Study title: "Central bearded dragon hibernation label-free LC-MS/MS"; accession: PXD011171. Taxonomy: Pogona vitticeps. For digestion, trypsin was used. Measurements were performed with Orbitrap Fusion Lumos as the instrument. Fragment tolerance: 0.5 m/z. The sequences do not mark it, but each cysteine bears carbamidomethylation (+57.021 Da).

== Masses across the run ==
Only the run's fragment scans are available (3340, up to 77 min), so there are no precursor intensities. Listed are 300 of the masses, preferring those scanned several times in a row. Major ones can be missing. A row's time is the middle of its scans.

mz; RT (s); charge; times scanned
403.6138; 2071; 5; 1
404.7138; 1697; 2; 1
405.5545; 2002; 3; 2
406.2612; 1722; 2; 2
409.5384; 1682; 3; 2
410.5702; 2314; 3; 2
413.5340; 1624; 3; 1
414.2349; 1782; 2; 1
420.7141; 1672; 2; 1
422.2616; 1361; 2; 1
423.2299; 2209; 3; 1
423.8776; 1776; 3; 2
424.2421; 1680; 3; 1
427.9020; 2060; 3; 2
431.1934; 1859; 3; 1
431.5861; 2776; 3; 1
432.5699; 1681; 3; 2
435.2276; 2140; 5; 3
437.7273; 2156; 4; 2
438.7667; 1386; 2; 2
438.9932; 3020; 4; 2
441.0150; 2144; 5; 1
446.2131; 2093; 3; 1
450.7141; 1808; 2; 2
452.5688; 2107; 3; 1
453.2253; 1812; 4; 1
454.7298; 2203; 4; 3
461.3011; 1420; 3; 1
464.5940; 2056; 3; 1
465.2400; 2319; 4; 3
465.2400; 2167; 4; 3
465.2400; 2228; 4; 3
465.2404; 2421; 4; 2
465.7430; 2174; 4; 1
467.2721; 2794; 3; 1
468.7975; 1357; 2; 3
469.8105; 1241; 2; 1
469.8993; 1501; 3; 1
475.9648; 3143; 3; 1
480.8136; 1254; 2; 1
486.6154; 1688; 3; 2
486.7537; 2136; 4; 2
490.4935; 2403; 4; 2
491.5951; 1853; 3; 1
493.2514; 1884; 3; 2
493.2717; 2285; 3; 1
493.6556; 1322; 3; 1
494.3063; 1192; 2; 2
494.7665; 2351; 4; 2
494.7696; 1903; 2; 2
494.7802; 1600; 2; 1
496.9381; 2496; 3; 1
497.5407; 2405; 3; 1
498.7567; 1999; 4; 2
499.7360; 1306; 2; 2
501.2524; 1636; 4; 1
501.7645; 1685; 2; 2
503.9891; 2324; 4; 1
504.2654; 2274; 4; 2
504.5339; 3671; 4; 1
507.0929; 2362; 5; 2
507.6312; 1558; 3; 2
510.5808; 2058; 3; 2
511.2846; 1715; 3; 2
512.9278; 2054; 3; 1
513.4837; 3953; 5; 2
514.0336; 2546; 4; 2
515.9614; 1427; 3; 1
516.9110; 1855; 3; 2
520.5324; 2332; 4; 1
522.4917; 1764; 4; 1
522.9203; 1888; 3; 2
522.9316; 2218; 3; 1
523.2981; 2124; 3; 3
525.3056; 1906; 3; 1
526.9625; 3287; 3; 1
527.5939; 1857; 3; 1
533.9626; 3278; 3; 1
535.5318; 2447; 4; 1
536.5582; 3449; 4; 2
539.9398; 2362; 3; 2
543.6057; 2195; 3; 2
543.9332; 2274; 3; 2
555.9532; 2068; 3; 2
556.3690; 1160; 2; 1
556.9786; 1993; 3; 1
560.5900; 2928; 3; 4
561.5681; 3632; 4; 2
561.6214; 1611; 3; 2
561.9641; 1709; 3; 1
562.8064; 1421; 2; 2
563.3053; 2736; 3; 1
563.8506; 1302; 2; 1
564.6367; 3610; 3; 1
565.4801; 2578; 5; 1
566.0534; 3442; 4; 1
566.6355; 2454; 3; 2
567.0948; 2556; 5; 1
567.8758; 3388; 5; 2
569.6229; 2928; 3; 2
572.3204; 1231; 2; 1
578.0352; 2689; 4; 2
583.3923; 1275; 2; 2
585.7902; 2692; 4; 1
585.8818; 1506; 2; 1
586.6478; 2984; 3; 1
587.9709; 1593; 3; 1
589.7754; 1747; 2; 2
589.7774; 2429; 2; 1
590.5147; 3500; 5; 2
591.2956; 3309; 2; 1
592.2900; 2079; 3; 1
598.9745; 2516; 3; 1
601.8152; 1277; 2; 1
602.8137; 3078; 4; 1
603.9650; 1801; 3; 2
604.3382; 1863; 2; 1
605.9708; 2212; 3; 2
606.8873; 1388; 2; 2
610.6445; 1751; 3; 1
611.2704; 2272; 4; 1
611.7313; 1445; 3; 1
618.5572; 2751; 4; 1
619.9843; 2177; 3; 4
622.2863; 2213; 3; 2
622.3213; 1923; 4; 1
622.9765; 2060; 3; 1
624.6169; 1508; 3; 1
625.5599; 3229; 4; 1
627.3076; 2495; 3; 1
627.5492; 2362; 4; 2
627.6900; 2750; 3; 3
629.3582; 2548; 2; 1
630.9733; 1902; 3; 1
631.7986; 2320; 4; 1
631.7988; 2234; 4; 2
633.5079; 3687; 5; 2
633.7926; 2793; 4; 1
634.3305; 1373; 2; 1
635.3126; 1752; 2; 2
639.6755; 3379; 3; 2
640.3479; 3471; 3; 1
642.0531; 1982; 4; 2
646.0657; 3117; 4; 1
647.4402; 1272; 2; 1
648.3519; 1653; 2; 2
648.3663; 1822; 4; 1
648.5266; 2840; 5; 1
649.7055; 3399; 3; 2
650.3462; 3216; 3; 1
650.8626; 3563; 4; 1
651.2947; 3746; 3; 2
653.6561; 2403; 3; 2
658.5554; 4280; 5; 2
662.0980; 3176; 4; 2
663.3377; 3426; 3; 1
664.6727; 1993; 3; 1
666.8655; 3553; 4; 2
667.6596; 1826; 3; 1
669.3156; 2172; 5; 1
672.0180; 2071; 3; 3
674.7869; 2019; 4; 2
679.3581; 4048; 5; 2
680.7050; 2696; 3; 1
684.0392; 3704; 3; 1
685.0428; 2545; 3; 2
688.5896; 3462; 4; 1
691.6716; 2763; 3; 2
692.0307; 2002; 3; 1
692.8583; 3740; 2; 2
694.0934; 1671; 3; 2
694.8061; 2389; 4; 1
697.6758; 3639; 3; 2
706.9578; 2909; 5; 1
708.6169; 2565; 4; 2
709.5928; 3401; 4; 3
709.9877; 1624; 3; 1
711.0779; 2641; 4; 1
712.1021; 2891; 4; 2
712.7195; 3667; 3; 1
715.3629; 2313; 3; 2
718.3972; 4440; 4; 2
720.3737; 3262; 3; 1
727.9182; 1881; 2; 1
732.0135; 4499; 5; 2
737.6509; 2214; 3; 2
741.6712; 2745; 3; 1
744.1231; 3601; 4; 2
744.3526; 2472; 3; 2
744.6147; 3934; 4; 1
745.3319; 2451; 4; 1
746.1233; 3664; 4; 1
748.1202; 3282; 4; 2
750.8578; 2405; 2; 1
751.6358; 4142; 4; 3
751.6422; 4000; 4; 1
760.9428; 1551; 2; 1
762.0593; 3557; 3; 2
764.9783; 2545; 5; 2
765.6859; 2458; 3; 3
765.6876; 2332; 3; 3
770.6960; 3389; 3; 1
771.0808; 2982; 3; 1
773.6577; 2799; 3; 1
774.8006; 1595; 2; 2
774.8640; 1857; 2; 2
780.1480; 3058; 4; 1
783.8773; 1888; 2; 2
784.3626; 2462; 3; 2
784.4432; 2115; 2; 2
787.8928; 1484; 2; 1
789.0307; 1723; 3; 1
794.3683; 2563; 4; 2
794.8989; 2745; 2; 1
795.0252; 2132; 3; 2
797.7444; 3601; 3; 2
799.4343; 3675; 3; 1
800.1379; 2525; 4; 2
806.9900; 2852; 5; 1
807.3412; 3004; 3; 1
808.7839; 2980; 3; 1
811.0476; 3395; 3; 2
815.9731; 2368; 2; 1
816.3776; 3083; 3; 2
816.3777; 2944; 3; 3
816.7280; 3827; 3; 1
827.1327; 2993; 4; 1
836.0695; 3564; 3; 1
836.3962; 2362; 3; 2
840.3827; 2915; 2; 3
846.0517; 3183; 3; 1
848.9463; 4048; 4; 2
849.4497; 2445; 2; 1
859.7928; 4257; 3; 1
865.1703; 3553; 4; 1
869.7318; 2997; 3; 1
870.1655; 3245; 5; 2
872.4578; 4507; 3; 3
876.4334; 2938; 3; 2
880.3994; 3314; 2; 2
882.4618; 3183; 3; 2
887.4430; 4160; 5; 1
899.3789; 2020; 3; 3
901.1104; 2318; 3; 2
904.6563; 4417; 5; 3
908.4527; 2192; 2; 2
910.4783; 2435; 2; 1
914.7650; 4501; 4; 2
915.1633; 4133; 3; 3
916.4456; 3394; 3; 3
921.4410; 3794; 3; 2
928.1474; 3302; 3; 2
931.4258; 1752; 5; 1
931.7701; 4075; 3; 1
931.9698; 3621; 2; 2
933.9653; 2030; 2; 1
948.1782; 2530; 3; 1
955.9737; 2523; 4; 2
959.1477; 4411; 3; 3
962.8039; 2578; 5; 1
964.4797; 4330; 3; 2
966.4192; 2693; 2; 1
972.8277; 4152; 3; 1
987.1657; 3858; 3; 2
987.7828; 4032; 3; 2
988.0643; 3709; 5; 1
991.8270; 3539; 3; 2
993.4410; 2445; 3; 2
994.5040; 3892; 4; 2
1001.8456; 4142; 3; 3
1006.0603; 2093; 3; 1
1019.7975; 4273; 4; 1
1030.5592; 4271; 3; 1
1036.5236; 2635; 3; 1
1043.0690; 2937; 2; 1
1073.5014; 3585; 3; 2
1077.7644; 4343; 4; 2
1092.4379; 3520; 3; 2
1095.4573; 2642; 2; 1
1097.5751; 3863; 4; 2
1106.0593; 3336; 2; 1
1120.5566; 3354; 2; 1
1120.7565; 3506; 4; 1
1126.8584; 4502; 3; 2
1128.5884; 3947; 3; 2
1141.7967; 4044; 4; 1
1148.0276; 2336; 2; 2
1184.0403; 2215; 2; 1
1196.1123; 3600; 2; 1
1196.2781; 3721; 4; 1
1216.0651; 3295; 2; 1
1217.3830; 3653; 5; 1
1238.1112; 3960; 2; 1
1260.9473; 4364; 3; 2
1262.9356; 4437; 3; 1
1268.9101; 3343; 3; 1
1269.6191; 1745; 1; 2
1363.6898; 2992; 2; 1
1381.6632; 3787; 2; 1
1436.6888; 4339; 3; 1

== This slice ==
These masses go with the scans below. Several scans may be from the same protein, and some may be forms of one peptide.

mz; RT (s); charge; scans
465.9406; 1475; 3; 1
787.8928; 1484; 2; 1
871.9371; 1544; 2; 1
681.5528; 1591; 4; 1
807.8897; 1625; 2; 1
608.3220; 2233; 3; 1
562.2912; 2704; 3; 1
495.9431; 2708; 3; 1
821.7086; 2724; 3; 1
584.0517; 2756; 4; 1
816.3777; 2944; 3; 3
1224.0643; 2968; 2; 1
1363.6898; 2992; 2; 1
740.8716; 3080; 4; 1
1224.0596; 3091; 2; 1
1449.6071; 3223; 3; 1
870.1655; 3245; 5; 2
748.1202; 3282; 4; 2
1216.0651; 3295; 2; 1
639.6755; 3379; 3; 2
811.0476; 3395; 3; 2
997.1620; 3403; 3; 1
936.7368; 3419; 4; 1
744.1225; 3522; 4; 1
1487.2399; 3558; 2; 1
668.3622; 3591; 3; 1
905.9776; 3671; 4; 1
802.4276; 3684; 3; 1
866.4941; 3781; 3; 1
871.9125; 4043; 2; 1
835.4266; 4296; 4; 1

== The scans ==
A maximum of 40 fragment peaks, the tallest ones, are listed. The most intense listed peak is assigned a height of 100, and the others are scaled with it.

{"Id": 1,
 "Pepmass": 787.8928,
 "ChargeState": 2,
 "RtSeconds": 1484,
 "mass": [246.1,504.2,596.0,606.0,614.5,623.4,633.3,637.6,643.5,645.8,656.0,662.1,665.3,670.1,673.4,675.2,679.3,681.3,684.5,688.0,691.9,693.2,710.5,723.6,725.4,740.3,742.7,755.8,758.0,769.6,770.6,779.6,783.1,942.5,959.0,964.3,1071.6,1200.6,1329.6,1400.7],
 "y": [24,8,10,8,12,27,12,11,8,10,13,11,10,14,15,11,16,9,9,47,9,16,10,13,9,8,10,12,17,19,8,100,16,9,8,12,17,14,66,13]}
Assignment: unidentified

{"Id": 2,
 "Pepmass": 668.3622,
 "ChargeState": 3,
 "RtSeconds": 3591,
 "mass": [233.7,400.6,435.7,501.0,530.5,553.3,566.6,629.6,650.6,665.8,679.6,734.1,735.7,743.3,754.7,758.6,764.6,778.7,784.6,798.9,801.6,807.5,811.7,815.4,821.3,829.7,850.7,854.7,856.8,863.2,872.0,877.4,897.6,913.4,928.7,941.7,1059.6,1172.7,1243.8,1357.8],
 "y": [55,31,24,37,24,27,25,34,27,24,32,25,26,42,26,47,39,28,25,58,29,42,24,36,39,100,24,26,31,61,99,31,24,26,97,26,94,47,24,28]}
Assignment: FLEQQNALMVAEVNRLK (confidence 99%)
Assignments:
mz,ion
530.5,y4 or y9^2
629.6,y5
679.6,y12^2
743.3,y13^2
758.6,y6
807.5,y14^2
811.7,y7-H2O
829.7,y7
872.0,y15^2
928.7,y8 or y16^2
1059.6,y9
1172.7,y10
1243.8,y11
1357.8,y12

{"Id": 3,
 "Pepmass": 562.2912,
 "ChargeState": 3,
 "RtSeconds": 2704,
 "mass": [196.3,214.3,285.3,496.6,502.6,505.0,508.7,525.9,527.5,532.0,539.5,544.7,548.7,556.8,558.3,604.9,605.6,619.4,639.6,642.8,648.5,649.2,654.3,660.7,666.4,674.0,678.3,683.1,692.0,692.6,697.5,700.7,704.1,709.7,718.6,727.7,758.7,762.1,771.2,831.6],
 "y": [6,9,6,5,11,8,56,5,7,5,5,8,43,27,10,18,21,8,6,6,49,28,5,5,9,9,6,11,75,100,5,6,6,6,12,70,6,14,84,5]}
Assignment: GSSASSISSRVYQVTR (confidence 99%)
Assignments:
mz,ion
505.0,y8^2
548.7,y9^2
604.9,y10^2
648.5,y11^2
666.4,y5
683.1,y12-H2O^2
692.0,y12^2
718.6,y13-H2O^2
727.7,y13^2
762.1,y14-H2O^2
771.2,y14^2

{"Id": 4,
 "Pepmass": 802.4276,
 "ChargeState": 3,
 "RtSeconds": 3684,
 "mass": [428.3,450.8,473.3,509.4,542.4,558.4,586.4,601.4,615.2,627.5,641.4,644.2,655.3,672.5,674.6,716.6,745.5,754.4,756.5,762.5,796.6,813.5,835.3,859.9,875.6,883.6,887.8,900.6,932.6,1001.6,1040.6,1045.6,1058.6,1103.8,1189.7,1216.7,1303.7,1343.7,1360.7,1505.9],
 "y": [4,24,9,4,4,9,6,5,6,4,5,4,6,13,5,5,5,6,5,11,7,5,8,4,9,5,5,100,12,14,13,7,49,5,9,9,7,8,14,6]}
Assignment: ASKTAVGFIGLGNMGTPMAQNLVK (confidence 99%)
Assignments:
mz,ion
450.8,y8^2
473.3,y4
558.4,b6
601.4,y5
655.3,y6-NH3
672.5,y6
674.6,b14^2
745.5,b8-NH3
762.5,b8
796.6,precursor-H2O^3
813.5,y16-H2O^2
875.6,b9
883.6,y8-NH3
900.6,y8
932.6,b10
1001.6,y9
1040.6,y10-H2O
1045.6,b11
1058.6,y10
1189.7,y11
1216.7,b13
1303.7,y12
1343.7,y13-NH3
1360.7,y13
1505.9,b16

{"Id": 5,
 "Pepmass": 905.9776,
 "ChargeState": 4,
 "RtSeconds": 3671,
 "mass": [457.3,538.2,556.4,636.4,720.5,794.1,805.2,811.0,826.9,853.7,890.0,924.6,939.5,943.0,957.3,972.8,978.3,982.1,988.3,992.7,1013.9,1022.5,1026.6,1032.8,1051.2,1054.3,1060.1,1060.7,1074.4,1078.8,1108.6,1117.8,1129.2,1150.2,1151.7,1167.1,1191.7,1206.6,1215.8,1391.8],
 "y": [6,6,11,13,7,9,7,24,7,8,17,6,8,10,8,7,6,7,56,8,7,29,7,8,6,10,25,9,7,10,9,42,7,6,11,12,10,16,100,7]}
Assignment: TVQQVPVGPDGLPVDGSPVPNNYIQTIDRNFRK (confidence 90%)
Assignments:
mz,ion
457.3,b4
538.2,b5-H2O
556.4,b5
636.4,b6-NH3
720.5,y5
811.0,y21^3
890.0,y14^2
939.5,y15^2
957.3,y26^3
988.3,y16^2
1022.5,y17-H2O^2 or y28^3
1051.2,y18-H2O^2
1060.1,y18^2
1078.8,b11
1108.6,y19-H2O^2
1117.8,y19^2
1167.1,y20^2
1191.7,b12
1206.6,y21-H2O^2
1215.8,y21^2

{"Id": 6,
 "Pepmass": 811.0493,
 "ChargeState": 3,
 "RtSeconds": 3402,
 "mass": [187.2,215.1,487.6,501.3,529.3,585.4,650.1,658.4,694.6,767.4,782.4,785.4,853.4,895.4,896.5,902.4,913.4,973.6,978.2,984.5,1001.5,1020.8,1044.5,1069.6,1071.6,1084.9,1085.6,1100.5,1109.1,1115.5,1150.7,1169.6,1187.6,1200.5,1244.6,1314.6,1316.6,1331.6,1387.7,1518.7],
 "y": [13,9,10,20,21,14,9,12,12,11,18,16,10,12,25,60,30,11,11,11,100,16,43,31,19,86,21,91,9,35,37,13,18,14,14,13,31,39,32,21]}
Assignment: TIETRDGEVVSEAMQQQHEML (confidence 99%)
Assignments:
mz,ion
187.2,a2
215.1,b2
501.3,b9^2
529.3,y4
585.4,b11-H2O^2
650.1,b12-H2O^2
694.6,b13^2
767.4,y6-H2O or b20^3
785.4,y6
895.4,y7-H2O
896.5,y7-NH3
902.4,b8
913.4,y7
973.6,a9
984.5,b9-NH3
1001.5,b9
1020.8,b18^2
1044.5,y8
1084.9,b19^2
1100.5,b10
1109.1,y19^2
1115.5,y9
1150.7,b20^2
1169.6,b11-H2O
1187.6,b11
1244.6,y10
1316.6,b12
1331.6,y11
1387.7,b13
1518.7,b14

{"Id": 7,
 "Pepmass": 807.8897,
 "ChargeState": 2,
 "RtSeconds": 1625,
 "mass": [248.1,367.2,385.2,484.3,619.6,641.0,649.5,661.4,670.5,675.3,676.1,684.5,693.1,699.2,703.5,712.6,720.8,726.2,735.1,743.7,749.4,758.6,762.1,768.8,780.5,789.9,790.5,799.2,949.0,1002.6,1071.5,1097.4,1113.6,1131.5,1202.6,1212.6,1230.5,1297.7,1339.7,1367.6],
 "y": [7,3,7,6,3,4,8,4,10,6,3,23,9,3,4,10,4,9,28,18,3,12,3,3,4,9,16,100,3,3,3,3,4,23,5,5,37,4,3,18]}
Assignment: ETSPEQRSSEVHTK (confidence 99%)
Assignments:
mz,ion
248.1,y2
367.2,y3-H2O
385.2,y3
484.3,y4
649.5,y11^2
693.1,y12^2
743.7,y13^2
799.2,precursor-H2O^2
1002.6,b9
1071.5,y9
1113.6,b10-H2O
1131.5,b10
1202.6,a11
1212.6,b11-H2O
1230.5,b11
1297.7,y11
1339.7,a12
1367.6,b12

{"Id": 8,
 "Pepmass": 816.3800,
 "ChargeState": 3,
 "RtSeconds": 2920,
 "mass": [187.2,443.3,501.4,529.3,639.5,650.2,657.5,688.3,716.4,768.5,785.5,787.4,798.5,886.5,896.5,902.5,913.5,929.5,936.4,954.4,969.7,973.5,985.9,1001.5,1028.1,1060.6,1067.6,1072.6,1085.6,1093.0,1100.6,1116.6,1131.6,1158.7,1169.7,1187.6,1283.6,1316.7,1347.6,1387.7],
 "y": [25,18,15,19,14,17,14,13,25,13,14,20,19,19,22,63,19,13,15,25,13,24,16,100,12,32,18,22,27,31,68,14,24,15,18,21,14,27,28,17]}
Against scan 6, this peptide measures about 15.99 Da heavier. Shared peaks include that scan's b9^2, b10, b11, b12, b13, y4, y6 and y7. Moved by the same mass, divided by the ion's charge: scan 6's b19^2 to 1093.0, b20^2 to 1158.7, y8 to 1060.6, y9 to 1131.6, y11 to 1347.6.
Assignment: TIETRDGEVVSEAM(ox)QQQHEML (confidence 99%)
Assignments:
mz,ion
187.2,a2
501.4,b9^2
529.3,y4
657.5,y5
716.4,b6
785.5,y6
902.5,b8
913.5,y7
973.5,a9
1001.5,b9
1060.6,y8
1093.0,b19^2
1100.6,b10
1131.6,y9
1158.7,b20^2
1169.7,b11-H2O
1187.6,b11
1316.7,b12
1347.6,y11
1387.7,b13

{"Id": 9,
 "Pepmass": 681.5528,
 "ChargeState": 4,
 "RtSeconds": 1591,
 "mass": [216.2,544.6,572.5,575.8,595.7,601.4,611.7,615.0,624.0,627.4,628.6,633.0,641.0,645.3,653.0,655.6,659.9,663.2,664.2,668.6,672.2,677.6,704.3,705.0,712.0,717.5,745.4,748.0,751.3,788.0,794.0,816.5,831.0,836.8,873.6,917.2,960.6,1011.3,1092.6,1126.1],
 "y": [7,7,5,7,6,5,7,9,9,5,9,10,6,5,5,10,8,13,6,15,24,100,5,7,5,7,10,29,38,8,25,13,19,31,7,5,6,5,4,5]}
Assignment: SQEKTETSSNHSQESGRETPCSTR (confidence 99%)
Assignments:
mz,ion
216.2,b2
544.6,y14^3
575.8,y10^2
611.7,y16^3
668.6,b18^3 or y18-H2O^3
717.5,y19^3
748.0,y13^2
751.3,y20^3
794.0,y21^3
816.5,y14^2
831.0,b15^2
836.8,y22^3
917.2,y16^2
960.6,y17^2
1092.6,b10
1126.1,y20^2

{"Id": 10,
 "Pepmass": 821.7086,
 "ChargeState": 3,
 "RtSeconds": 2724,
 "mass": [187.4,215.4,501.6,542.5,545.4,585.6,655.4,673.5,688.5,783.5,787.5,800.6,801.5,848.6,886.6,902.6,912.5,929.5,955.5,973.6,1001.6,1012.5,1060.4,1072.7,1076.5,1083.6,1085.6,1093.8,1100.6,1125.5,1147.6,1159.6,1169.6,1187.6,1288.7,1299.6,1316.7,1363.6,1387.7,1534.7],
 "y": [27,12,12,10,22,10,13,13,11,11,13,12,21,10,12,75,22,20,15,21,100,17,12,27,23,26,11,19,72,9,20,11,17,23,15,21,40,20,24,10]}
Compared with scan 8, the neutral mass is about 15.99 Da heavier. The peaks in common include that scan's b8, b9, b9^2, b10, b11, b12 and b13. Moved by the same mass: scan 8's y4 to 545.4, y6 to 801.5, y7 to 929.5, y8 to 1076.5, y9 to 1147.6.
Assignment: TIETRDGEVVSEAM(ox)QQQHEM(ox)L (confidence 99%)
Assignments:
mz,ion
501.6,b9^2
545.4,y4
585.6,b11-H2O^2
655.4,y5-H2O
673.5,y5 or y11-H2O^2
783.5,y6-H2O
801.5,y6
902.6,b8
912.5,y7-NH3
929.5,y7
973.6,a9
1001.6,b9
1060.4,y18^2
1076.5,y8
1083.6,b10-NH3
1100.6,b10
1125.5,y19^2
1147.6,y9
1169.6,b11-H2O
1187.6,b11
1316.7,b12
1363.6,y11
1387.7,b13
1534.7,b14

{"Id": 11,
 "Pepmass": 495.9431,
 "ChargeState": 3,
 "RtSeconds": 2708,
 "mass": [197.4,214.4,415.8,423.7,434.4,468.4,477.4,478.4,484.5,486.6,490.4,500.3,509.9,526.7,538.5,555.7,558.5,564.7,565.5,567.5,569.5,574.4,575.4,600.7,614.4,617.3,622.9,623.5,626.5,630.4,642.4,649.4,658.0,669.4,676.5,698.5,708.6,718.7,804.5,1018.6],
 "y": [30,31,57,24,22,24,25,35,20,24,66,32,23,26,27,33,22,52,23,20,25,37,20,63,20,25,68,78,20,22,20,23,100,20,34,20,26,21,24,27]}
Assignment: QIPETLKIETGEK (confidence 99%)
Assignments:
mz,ion
214.4,a2
415.8,y11^3
434.4,y4
468.4,b4
490.4,precursor-H2O^3
509.9,y9^2
526.7,b9^2
569.5,b5
574.4,y10^2
622.9,y11^2
676.5,y6
804.5,y7
1018.6,y9

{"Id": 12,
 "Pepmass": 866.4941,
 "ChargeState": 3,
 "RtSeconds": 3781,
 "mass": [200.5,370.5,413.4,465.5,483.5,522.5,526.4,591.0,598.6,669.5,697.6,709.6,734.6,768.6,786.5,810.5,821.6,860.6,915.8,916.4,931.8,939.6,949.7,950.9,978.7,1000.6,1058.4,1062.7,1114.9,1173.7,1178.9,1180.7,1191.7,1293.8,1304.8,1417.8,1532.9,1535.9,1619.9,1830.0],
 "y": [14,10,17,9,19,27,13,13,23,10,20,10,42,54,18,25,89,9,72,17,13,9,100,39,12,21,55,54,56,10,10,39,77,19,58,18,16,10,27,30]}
Assignment: VAAKLDVAPISDIIEIKSPDTFVR (confidence 90%)
Assignments:
mz,ion
370.5,b4
465.5,b5-H2O
483.5,b5
522.5,y4
591.0,b12^2
598.6,b6
669.5,a7
697.6,b7
709.6,y12^2
734.6,y6
768.6,b8 or b15^2
786.5,y21^3
810.5,y14^2
821.6,y7
860.6,precursor-H2O^3
915.8,y16^2
949.7,y8
950.9,y8 isotope
978.7,b10
1000.6,y18^2
1058.4,y19^2
1062.7,y9
1114.9,y20^2
1173.7,y10-H2O
1178.9,y21^2
1180.7,b12
1191.7,y10
1293.8,b13
1304.8,y11
1417.8,y12
1532.9,y13
1535.9,b15
1619.9,y14
1830.0,y16

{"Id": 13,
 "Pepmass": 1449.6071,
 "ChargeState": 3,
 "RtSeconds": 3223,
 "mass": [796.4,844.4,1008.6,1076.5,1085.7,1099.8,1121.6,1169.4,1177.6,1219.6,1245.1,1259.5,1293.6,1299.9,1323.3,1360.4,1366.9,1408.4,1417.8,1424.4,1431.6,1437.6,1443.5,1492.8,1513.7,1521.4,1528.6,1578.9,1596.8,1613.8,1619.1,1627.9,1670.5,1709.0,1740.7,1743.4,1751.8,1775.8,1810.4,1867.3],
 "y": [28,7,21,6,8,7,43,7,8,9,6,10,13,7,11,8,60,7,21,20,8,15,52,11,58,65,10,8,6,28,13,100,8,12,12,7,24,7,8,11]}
Assignment: SYNSYNDSYPDGHDSQYRPFMGHDGYGDLPDNYGSLSR (confidence 90%)
Assignments:
mz,ion
796.4,y7
844.4,b7
1008.6,y9
1076.5,b9-H2O
1099.8,y20^2
1121.6,y10
1177.6,y21^2
1219.6,y11-NH3
1245.1,y33^3
1259.5,y22^2
1293.6,y12
1323.3,y23^2
1360.4,b23^2 or y36-H2O^3
1366.9,y24^2
1417.8,b24^2
1424.4,y25^2
1443.5,precursor-H2O^3
1492.8,y26^2
1513.7,y14
1521.4,y27^2
1578.9,y28^2
1613.8,b28^2
1670.5,b29^2
1709.0,y30^2
1743.4,y31-H2O^2
1867.3,y33^2

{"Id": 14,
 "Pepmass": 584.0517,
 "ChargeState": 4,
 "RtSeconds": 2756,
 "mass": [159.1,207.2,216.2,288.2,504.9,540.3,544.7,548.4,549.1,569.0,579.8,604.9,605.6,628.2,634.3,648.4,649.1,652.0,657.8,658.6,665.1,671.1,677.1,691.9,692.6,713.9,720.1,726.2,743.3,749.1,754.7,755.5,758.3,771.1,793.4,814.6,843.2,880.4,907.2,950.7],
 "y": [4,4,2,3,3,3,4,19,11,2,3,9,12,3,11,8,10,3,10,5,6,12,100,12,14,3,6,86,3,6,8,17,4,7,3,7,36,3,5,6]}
Compared with scan 3, this peptide measures about 648.33 Da heavier. The peaks in common include scan 3's y8^2, y9^2, y12^2 and y14^2.
Assignment: ASFGASKGSSASSISSRVYQVTR (confidence 99%)
Assignments:
mz,ion
159.1,b2
288.2,b3-H2O
504.9,y8^2
548.4,y9^2
634.3,y18^3
648.4,y11^2 or y5-H2O
657.8,y19^3
677.1,y20^3
691.9,y12^2
726.2,y21^3
771.1,y14^2
793.4,b9
814.6,y15^2
843.2,y16^2
880.4,b10
950.7,y18^2

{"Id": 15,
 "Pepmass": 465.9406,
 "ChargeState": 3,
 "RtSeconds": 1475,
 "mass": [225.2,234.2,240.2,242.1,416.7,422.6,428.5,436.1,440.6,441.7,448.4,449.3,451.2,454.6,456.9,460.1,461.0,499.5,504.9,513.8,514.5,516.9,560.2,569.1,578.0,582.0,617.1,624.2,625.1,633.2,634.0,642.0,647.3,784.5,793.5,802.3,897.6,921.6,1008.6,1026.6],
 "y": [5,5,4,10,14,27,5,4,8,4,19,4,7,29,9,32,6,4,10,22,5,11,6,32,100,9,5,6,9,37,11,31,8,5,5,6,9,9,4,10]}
Assignment: none found

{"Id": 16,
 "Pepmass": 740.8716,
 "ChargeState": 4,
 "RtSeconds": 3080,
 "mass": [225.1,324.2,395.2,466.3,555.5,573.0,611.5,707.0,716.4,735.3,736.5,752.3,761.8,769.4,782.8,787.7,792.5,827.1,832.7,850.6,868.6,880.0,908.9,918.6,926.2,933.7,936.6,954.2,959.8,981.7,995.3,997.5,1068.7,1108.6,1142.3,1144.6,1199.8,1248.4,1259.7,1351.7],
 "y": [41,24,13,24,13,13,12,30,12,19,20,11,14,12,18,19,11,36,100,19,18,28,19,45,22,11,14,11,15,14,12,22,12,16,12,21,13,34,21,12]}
Assignment: SHVAAPDFQRPPQAAQDFEQEHLTIK (confidence 99%)
Assignments:
mz,ion
225.1,b2
324.2,b3
395.2,b4
466.3,b5
555.5,b10^2
573.0,y9^2
611.5,y5
716.4,b13^2
736.5,precursor-H2O^4
752.3,b14^2
761.8,y19^3
787.7,b15^2
832.7,y21^3
868.6,y7
880.0,y23^3
908.9,b17^2
997.5,y8
1068.7,y18^2
1142.3,y19^2
1144.6,y9
1199.8,y20^2
1248.4,y21^2
1259.7,y10

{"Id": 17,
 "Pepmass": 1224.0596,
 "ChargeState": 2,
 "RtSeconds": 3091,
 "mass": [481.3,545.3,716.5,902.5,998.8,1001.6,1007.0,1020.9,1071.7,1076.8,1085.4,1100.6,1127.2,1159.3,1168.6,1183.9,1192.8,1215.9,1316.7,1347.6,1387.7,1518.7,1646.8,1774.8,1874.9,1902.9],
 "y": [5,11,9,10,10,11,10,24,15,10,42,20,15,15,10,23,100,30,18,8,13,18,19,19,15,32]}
Same neutral mass as scan 8, in a different charge state, but 3 min later. A modification may sit on another residue here, which would move the fragments between the two sites. Shared peaks include scan 8's b6, b8, b9, b10, b12, b13 and y11.
Assignment: TIETRDGEVVSEAMQQQHEM(ox)L (confidence 99%)
Assignments:
mz,ion
545.3,y4
716.5,b6
902.5,b8
1001.6,b9
1085.4,b19^2
1100.6,b10
1316.7,b12
1347.6,y11
1387.7,b13
1518.7,b14
1646.8,b15
1774.8,b16
1874.9,a17
1902.9,b17

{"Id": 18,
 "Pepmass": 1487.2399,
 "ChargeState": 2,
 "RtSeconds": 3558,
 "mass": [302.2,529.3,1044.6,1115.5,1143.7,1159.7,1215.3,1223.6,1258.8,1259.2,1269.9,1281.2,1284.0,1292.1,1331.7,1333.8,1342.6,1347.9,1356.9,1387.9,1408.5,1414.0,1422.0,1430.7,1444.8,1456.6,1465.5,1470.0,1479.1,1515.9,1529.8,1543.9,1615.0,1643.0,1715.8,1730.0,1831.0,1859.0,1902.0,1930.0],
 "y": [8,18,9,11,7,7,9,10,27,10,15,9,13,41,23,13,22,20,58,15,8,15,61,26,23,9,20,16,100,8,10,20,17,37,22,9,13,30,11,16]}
Relative to scan 6, the neutral mass is about 542.34 Da heavier. The peaks in common include scan 6's y4, y8, y9 and y11. Moved by the same mass: scan 6's b8 to 1444.8 (b13 here), b9 to 1543.9 (b14 here), b10 to 1643.0 (b15 here), b11 to 1730.0 (b16 here), b12 to 1859.0 (b17 here).
Assignment: TVTIKTIETRDGEVVSEAMQQQHEML (confidence 90%)
Assignments:
mz,ion
302.2,b3
529.3,y4
1044.6,y8
1115.5,y9
1143.7,b10
1258.8,b11
1292.1,b23^2
1331.7,y11
1422.0,b25^2
1430.7,y12
1444.8,b13
1515.9,a14
1529.8,y13
1543.9,b14
1615.0,a15
1643.0,b15
1715.8,y15
1730.0,b16
1831.0,y16
1859.0,b17
1930.0,b18

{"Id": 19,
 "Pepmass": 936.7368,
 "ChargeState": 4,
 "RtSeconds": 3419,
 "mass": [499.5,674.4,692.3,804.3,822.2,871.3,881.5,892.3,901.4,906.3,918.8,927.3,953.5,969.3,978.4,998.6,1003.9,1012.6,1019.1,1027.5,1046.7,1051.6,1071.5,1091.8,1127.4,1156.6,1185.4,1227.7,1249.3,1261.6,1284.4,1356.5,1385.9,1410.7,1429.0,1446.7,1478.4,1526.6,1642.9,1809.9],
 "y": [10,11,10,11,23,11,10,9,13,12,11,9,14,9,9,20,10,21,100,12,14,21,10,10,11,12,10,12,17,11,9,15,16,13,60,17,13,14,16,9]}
Assignment: GTSFEAVPVSGGSASVEKVSGPAPVGQSEWLEQKLTK (confidence 90%)
Assignments:
mz,ion
674.4,b7-H2O
692.3,b7
804.3,y22^3
822.2,y14^2
906.3,y16^2
978.4,y18^2
1027.5,y19^2 or y8-H2O
1051.6,b23^2 or y31^3
1071.5,b12-H2O
1091.8,y20^2
1249.3,y23^2
1261.6,y10
1429.0,y28^2
1446.7,y12
1478.4,y29^2
1526.6,y30^2
1642.9,y14

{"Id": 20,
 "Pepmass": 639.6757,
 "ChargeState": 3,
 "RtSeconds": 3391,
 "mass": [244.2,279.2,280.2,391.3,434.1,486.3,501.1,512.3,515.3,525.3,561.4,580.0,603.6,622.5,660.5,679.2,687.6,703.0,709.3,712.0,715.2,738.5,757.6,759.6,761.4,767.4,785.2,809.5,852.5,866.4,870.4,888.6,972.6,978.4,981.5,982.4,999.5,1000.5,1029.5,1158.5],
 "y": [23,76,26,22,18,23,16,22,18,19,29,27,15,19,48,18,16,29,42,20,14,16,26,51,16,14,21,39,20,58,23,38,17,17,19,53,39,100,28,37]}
Assignment: ERVTPPEGYEVVAVFPK (confidence 99%)
Assignments:
mz,ion
244.2,y2
391.3,y3
434.1,b8^2
486.3,b4
515.3,b9^2
561.4,y5
580.0,b10^2
660.5,y6
679.2,b12^2
759.6,y7
767.4,y14^2
809.5,b7
866.4,b8
888.6,y8
1029.5,b9
1158.5,b10

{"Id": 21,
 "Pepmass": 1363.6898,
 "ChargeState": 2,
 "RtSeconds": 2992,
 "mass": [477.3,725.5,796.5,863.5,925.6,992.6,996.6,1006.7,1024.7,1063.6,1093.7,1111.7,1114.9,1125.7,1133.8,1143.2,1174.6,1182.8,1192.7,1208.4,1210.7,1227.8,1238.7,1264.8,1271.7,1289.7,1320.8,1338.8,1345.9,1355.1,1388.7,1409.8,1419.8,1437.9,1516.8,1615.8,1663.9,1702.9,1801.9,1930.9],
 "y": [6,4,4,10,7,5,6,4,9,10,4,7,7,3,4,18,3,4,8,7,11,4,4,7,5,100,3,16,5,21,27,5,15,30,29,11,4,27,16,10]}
Assignment: AKLEGPEAEVSVKVPEAEGSIEGGGMR (confidence 50%); else AKIEGPEAEVSVKVPEAEGSIEGGGMR (confidence 50%)
Leucine and isoleucine cannot be told apart here.
Assignments for the leading candidate:
mz,ion
477.3,y5
725.5,b7
796.5,b8
863.5,y9
925.6,b9
996.6,a10
1006.7,b10-H2O
1024.7,b10
1063.6,y11
1093.7,b11-H2O
1111.7,b11
1114.9,y22^2
1125.7,b22^2
1143.2,y23^2
1174.6,y12-H2O
1192.7,b12-H2O or y12
1210.7,b12
1271.7,y13-H2O
1289.7,y13
1320.8,b13-H2O
1338.8,b13
1355.1,precursor-H2O^2
1388.7,y14
1409.8,a14
1419.8,b14-H2O
1437.9,b14
1516.8,y15
1615.8,y16
1663.9,b16
1702.9,y17
1801.9,y18
1930.9,y19

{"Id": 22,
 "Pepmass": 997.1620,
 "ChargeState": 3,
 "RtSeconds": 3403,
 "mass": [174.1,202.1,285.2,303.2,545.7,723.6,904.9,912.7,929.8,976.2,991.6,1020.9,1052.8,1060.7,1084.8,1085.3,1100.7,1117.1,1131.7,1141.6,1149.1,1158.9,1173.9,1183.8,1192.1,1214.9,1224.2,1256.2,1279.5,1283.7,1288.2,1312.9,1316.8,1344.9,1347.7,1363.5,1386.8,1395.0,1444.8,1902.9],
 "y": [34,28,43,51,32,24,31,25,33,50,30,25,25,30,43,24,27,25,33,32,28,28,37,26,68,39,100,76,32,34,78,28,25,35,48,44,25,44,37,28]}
Relative to scan 18, this peptide measures about 16.00 Da heavier. Shifted by that mass: scan 18's y4 to 545.7, y8 to 1060.7, y9 to 1131.7, y11 to 1347.7.
Assignment: TVTIKTIETRDGEVVSEAMQQQHEM(ox)L (confidence 85%); else TVTIKTIETRDGEVVSEAM(ox)QQQHEML (confidence 10%)
The fragments leave the site open.
Assignments for the leading candidate:
mz,ion
545.7,y4
904.9,b24^3
912.7,y7-NH3
929.8,y7
991.6,precursor-H2O^3
1052.8,y18^2
1060.7,y8
1117.1,y19^2
1131.7,y9
1173.9,y20^2
1224.2,y21^2
1288.2,y22^2
1344.9,y23^2
1347.7,y11
1444.8,y25^2 or b13

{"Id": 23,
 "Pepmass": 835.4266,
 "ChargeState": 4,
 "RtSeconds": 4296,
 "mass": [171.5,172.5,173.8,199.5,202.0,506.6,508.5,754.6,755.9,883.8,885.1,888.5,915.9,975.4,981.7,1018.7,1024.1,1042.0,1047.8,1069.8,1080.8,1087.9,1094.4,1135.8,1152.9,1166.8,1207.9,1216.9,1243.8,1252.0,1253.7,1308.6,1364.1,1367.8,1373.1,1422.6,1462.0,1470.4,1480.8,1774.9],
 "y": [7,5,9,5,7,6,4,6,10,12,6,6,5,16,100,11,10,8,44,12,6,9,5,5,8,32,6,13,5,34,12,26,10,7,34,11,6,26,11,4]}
Assignment: VVAEPVELAQEFRKFDLNSPWETFPAYR (confidence 99%)
Assignments:
mz,ion
199.5,b2
506.6,y4
754.6,y6
883.8,y7
915.9,y22^3
1018.7,b10-H2O
1024.1,y25^3
1047.8,y26^3
1069.8,y8
1080.8,y27^3
1087.9,y17^2
1135.8,b20^2
1166.8,y9
1252.0,y20^2
1253.7,y10
1308.6,y21^2
1364.1,y22-H2O^2
1367.8,y11
1373.1,y22^2
1422.6,y23^2
1462.0,y24-H2O^2
1480.8,y12

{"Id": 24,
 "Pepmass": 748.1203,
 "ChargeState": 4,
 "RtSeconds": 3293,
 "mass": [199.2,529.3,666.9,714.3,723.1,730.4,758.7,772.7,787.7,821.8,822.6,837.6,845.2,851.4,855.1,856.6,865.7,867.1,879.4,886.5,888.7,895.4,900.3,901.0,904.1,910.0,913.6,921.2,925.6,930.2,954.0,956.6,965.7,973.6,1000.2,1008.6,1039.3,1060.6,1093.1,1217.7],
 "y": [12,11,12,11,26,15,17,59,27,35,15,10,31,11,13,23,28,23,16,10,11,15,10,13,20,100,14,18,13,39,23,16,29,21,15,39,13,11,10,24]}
Relative to scan 8, the neutral mass is about 542.33 Da heavier. Shared peaks include that scan's y4, y7 and y8. Moved by the same mass, divided by the ion's charge: scan 8's b9^2 to 772.7 (b14^2 here).
Assignment: TVTIKTIETRDGEVVSEAM(ox)QQQHEML (confidence 85%)
Assignments:
mz,ion
529.3,y4
723.1,b13^2
772.7,b14^2
821.8,b15^2
856.6,b16-H2O^2
865.7,b16^2
886.5,b8
895.4,y7-H2O
910.0,b24^3
913.6,y7
921.2,b17-H2O^2
930.2,b17^2
956.6,b18-H2O^2
965.7,b18^2
1039.3,b19^2
1060.6,y8

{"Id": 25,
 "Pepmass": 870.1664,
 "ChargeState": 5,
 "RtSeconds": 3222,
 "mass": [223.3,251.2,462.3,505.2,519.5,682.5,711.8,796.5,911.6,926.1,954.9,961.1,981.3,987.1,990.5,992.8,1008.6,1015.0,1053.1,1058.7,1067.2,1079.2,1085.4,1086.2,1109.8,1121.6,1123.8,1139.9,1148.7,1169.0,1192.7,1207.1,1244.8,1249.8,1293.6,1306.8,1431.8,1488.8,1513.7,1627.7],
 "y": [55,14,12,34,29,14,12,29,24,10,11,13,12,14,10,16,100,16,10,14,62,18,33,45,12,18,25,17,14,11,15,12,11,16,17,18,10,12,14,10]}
The same neutral mass as scan 13, in a different charge state and at about the same time. Recurring here: that scan's y7, y9, y10, y12 and y14.
Assignment: SYNSYNDSYPDGHDSQYRPFMGHDGYGDLPDNYGSLSR (confidence 90%)
Assignments:
mz,ion
223.3,a2
251.2,b2
462.3,y4
505.2,y9^2
519.5,y5
682.5,y6
796.5,y7
911.6,y8
990.5,y9-H2O
1008.6,y9
1053.1,y28^3
1085.4,y29^3
1121.6,y10
1139.9,y30^3
1207.1,y32^3
1293.6,y12
1513.7,y14

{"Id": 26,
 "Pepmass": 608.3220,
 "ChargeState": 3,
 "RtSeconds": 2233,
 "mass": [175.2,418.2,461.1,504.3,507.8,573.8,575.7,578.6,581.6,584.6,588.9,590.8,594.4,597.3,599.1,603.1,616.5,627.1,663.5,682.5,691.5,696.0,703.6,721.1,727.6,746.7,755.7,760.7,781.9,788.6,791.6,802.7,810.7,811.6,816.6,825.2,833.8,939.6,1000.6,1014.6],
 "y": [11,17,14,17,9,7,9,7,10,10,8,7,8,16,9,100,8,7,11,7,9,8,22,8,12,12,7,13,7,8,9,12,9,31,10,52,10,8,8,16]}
Assignment: ALEEERRHVSAQLER (confidence 99%)
Assignments:
mz,ion
175.2,y1
418.2,y10^3
504.3,y12^3
507.8,b13^3
616.5,y5
703.6,y6
746.7,y12-H2O^2
755.7,y12^2
760.7,b13^2
802.7,y7
825.2,b14^2
939.6,y8

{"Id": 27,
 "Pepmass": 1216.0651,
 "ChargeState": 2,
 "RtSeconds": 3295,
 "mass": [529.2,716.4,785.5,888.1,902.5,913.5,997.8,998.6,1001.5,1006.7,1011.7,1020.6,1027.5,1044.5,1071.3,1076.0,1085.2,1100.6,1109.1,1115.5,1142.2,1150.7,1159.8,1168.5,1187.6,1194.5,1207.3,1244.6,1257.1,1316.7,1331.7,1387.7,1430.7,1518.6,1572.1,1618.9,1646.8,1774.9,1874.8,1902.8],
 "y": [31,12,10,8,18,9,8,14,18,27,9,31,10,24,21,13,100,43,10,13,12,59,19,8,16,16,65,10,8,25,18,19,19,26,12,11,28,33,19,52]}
Same neutral mass as scan 6, at another charge, but 2 min earlier. Recurring here: that scan's y4, y6, y7, y8, y9, y10, y11 and y19^2.
Assignment: TIETRDGEVVSEAMQQQHEML (confidence 99%)
Assignments:
mz,ion
529.2,y4
716.4,b6
785.5,y6
888.1,b16^2
902.5,b8
913.5,y7
1001.5,b9
1020.6,b18^2
1027.5,y8-NH3
1044.5,y8
1085.2,b19^2
1100.6,b10
1109.1,y19^2
1115.5,y9
1150.7,b20^2
1187.6,b11
1207.3,precursor-H2O^2
1244.6,y10
1316.7,b12
1331.7,y11
1387.7,b13
1430.7,y12
1518.6,b14
1646.8,b15
1774.9,b16
1902.8,b17

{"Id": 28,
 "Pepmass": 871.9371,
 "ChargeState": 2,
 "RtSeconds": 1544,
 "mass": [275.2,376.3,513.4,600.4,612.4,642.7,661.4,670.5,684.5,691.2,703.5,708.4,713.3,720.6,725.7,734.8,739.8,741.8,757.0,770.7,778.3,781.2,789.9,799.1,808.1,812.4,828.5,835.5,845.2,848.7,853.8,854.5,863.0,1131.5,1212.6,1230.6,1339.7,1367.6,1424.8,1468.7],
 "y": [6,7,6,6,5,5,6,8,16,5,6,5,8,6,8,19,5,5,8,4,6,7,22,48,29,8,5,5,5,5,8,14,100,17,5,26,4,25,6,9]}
Relative to scan 7, this peptide measures about 128.09 Da heavier. Recurring here: that scan's b10, b11 and b12. Shifted by that mass, divided by the ion's charge: that scan's y2 to 376.3 (y3 here), y3 to 513.4 (y4 here), y4 to 612.4 (y5 here), y11^2 to 713.3 (y12^2 here), y12^2 to 757.0 (y13^2 here).
Assignment: ETSPEQRSSEVHTKK (confidence 99%)
Assignments:
mz,ion
275.2,y2
376.3,y3
513.4,y4
600.4,y10^2
612.4,y5
684.5,b12^2
713.3,y12^2
734.8,b13^2
757.0,y13^2
789.9,b14-H2O^2
799.1,b14^2
863.0,precursor-H2O^2
1131.5,b10
1212.6,b11-H2O
1230.6,b11
1339.7,a12
1367.6,b12
1468.7,b13

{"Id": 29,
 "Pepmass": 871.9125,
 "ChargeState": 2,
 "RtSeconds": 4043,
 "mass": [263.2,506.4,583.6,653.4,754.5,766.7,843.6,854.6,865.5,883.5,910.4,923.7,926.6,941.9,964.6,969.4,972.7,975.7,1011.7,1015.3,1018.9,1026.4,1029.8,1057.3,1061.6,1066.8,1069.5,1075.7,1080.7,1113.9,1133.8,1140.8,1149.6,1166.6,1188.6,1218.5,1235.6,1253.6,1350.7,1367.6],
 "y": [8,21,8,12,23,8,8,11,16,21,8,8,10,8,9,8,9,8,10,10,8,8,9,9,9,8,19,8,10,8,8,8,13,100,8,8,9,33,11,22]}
Against scan 23, this peptide measures about 1595.87 Da lighter. Recurring here: that scan's y4, y6, y7, y8, y9, y10 and y11.
Assignment: FDLNSPWETFPAYR (confidence 99%)
Assignments:
mz,ion
263.2,b2
506.4,y4
653.4,y5
754.5,y6
865.5,y7-H2O
883.5,y7
1069.5,y8
1149.6,y9-NH3
1166.6,y9
1235.6,y10-H2O
1253.6,y10
1350.7,y11-NH3
1367.6,y11

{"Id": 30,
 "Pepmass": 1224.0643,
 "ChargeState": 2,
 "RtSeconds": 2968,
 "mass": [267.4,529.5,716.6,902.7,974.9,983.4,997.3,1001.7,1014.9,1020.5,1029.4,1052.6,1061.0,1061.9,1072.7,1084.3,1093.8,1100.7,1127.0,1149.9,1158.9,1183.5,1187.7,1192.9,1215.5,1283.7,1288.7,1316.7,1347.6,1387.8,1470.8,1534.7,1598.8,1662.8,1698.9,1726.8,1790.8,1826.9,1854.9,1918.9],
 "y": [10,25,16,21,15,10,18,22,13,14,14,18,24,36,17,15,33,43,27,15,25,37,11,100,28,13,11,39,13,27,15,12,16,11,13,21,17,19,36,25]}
The same neutral mass as scan 8, at another charge. Shared peaks include scan 8's b9, b10, b11, b12, b13, b20^2, y4 and y11.
Assignment: TIETRDGEVVSEAM(ox)QQQHEML (confidence 98%)
Assignments:
mz,ion
529.5,y4
716.6,b6
902.7,b8
1001.7,b9
1052.6,y18^2
1072.7,a10
1100.7,b10
1158.9,b20^2
1187.7,b11
1215.5,precursor-H2O^2
1288.7,a12
1316.7,b12
1347.6,y11
1387.8,b13
1534.7,b14
1662.8,b15
1790.8,b16
1918.9,b17

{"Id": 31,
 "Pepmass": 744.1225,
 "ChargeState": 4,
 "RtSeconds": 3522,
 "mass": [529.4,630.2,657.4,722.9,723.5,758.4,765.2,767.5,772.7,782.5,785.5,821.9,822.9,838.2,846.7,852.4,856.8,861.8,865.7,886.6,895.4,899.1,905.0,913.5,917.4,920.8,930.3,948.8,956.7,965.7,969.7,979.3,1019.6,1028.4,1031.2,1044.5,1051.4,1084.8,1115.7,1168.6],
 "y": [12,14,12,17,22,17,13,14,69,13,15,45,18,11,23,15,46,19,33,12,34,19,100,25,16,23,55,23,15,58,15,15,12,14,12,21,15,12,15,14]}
The same neutral mass as scan 18, at another charge. The peaks in common include that scan's y4, y8 and y9.
Assignment: TVTIKTIETRDGEVVSEAMQQQHEML (confidence 99%)
Assignments:
mz,ion
529.4,y4
630.2,b11^2
657.4,y5
722.9,b13^2
772.7,b14^2
785.5,y6
821.9,b15^2
856.8,b16-H2O^2
861.8,b23^3
865.7,b16^2
886.6,b8
913.5,y7
930.3,b17^2
956.7,b18-H2O^2
965.7,b18^2
969.7,b9-H2O
1031.2,b19^2
1044.5,y8
1115.7,y9

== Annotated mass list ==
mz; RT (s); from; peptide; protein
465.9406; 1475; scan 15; not assigned; -
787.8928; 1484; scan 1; not assigned; -
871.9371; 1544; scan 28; ETSPEQRSSEVHTKK; DES
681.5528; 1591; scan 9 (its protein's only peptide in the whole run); SQEKTETSSNHSQESGRETPCSTR; HOMER2 (rests on one peptide)
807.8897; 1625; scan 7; ETSPEQRSSEVHTK; DES
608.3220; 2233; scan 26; ALEEERRHVSAQLER; CTNND1
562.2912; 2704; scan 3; GSSASSISSRVYQVTR; DES
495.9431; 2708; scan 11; QIPETLKIETGEK; NDUFS3
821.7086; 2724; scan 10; TIETRDGEVVSEAM(ox)QQQHEM(ox)L; DES
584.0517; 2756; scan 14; ASFGASKGSSASSISSRVYQVTR; DES
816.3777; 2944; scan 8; TIETRDGEVVSEAM(ox)QQQHEML; DES
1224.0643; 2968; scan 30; TIETRDGEVVSEAM(ox)QQQHEML; DES
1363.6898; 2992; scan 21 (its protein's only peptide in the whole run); AKLEGPEAEVSVKVPEAEGSIEGGGMR (I or L uncertain); AHNAK2 (rests on one peptide)
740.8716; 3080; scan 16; SHVAAPDFQRPPQAAQDFEQEHLTIK; RTN3
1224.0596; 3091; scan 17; TIETRDGEVVSEAMQQQHEM(ox)L; DES
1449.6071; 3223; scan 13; SYNSYNDSYPDGHDSQYRPFMGHDGYGDLPDNYGSLSR; ARVCF
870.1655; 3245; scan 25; SYNSYNDSYPDGHDSQYRPFMGHDGYGDLPDNYGSLSR; ARVCF
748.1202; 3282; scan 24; TVTIKTIETRDGEVVSEAM(ox)QQQHEML; DES
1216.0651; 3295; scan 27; TIETRDGEVVSEAMQQQHEML; DES
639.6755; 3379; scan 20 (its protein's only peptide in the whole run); ERVTPPEGYEVVAVFPK; PDLIM1 (rests on one peptide)
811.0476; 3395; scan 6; TIETRDGEVVSEAMQQQHEML; DES
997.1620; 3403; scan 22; TVTIKTIETRDGEVVSEAMQQQHEM(ox)L (site uncertain); DES
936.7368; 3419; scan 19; GTSFEAVPVSGGSASVEKVSGPAPVGQSEWLEQKLTK; ETFA
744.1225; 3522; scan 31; TVTIKTIETRDGEVVSEAMQQQHEML; DES
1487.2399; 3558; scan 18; TVTIKTIETRDGEVVSEAMQQQHEML; DES
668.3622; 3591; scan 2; FLEQQNALMVAEVNRLK; DES
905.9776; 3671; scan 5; TVQQVPVGPDGLPVDGSPVPNNYIQTIDRNFRK; CTNND1
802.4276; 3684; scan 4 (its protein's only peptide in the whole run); ASKTAVGFIGLGNMGTPMAQNLVK; HIBADH (rests on one peptide)
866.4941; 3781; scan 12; VAAKLDVAPISDIIEIKSPDTFVR; ETFA
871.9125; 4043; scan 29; FDLNSPWETFPAYR; NDUFS3
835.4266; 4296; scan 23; VVAEPVELAQEFRKFDLNSPWETFPAYR; NDUFS3

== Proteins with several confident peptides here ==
- Scans 2, 3, 6, 7, 8, 10, 14, 17, 18, 22, 24, 27, 28, 30 and 31: 7 peptides of Desmin (DES, A0A6J0THG0). These scans cover residues 30-52, 120-136 and 422-462 of its 462 residues.
- Scans 5 and 26: 2 peptides of Catenin delta-1 isoform X1 (CTNND1, A0A6J0TII9). These scans cover residues 29-43 and 154-186 of its 950 residues.
- Scans 11, 23 and 29: 3 peptides of NADH dehydrogenase [ubiquinone] iron-sulfur protein 3, mitochondrial (NDUFS3, A0A6J0UAU7). These scans cover residues 211-251 of its 263 residues.
- Scans 12 and 19: 2 peptides of Electron transfer flavoprotein subunit alpha (ETFA, A0ABM5EZ01). These scans cover residues 128-151 and 175-211 of its 337 residues.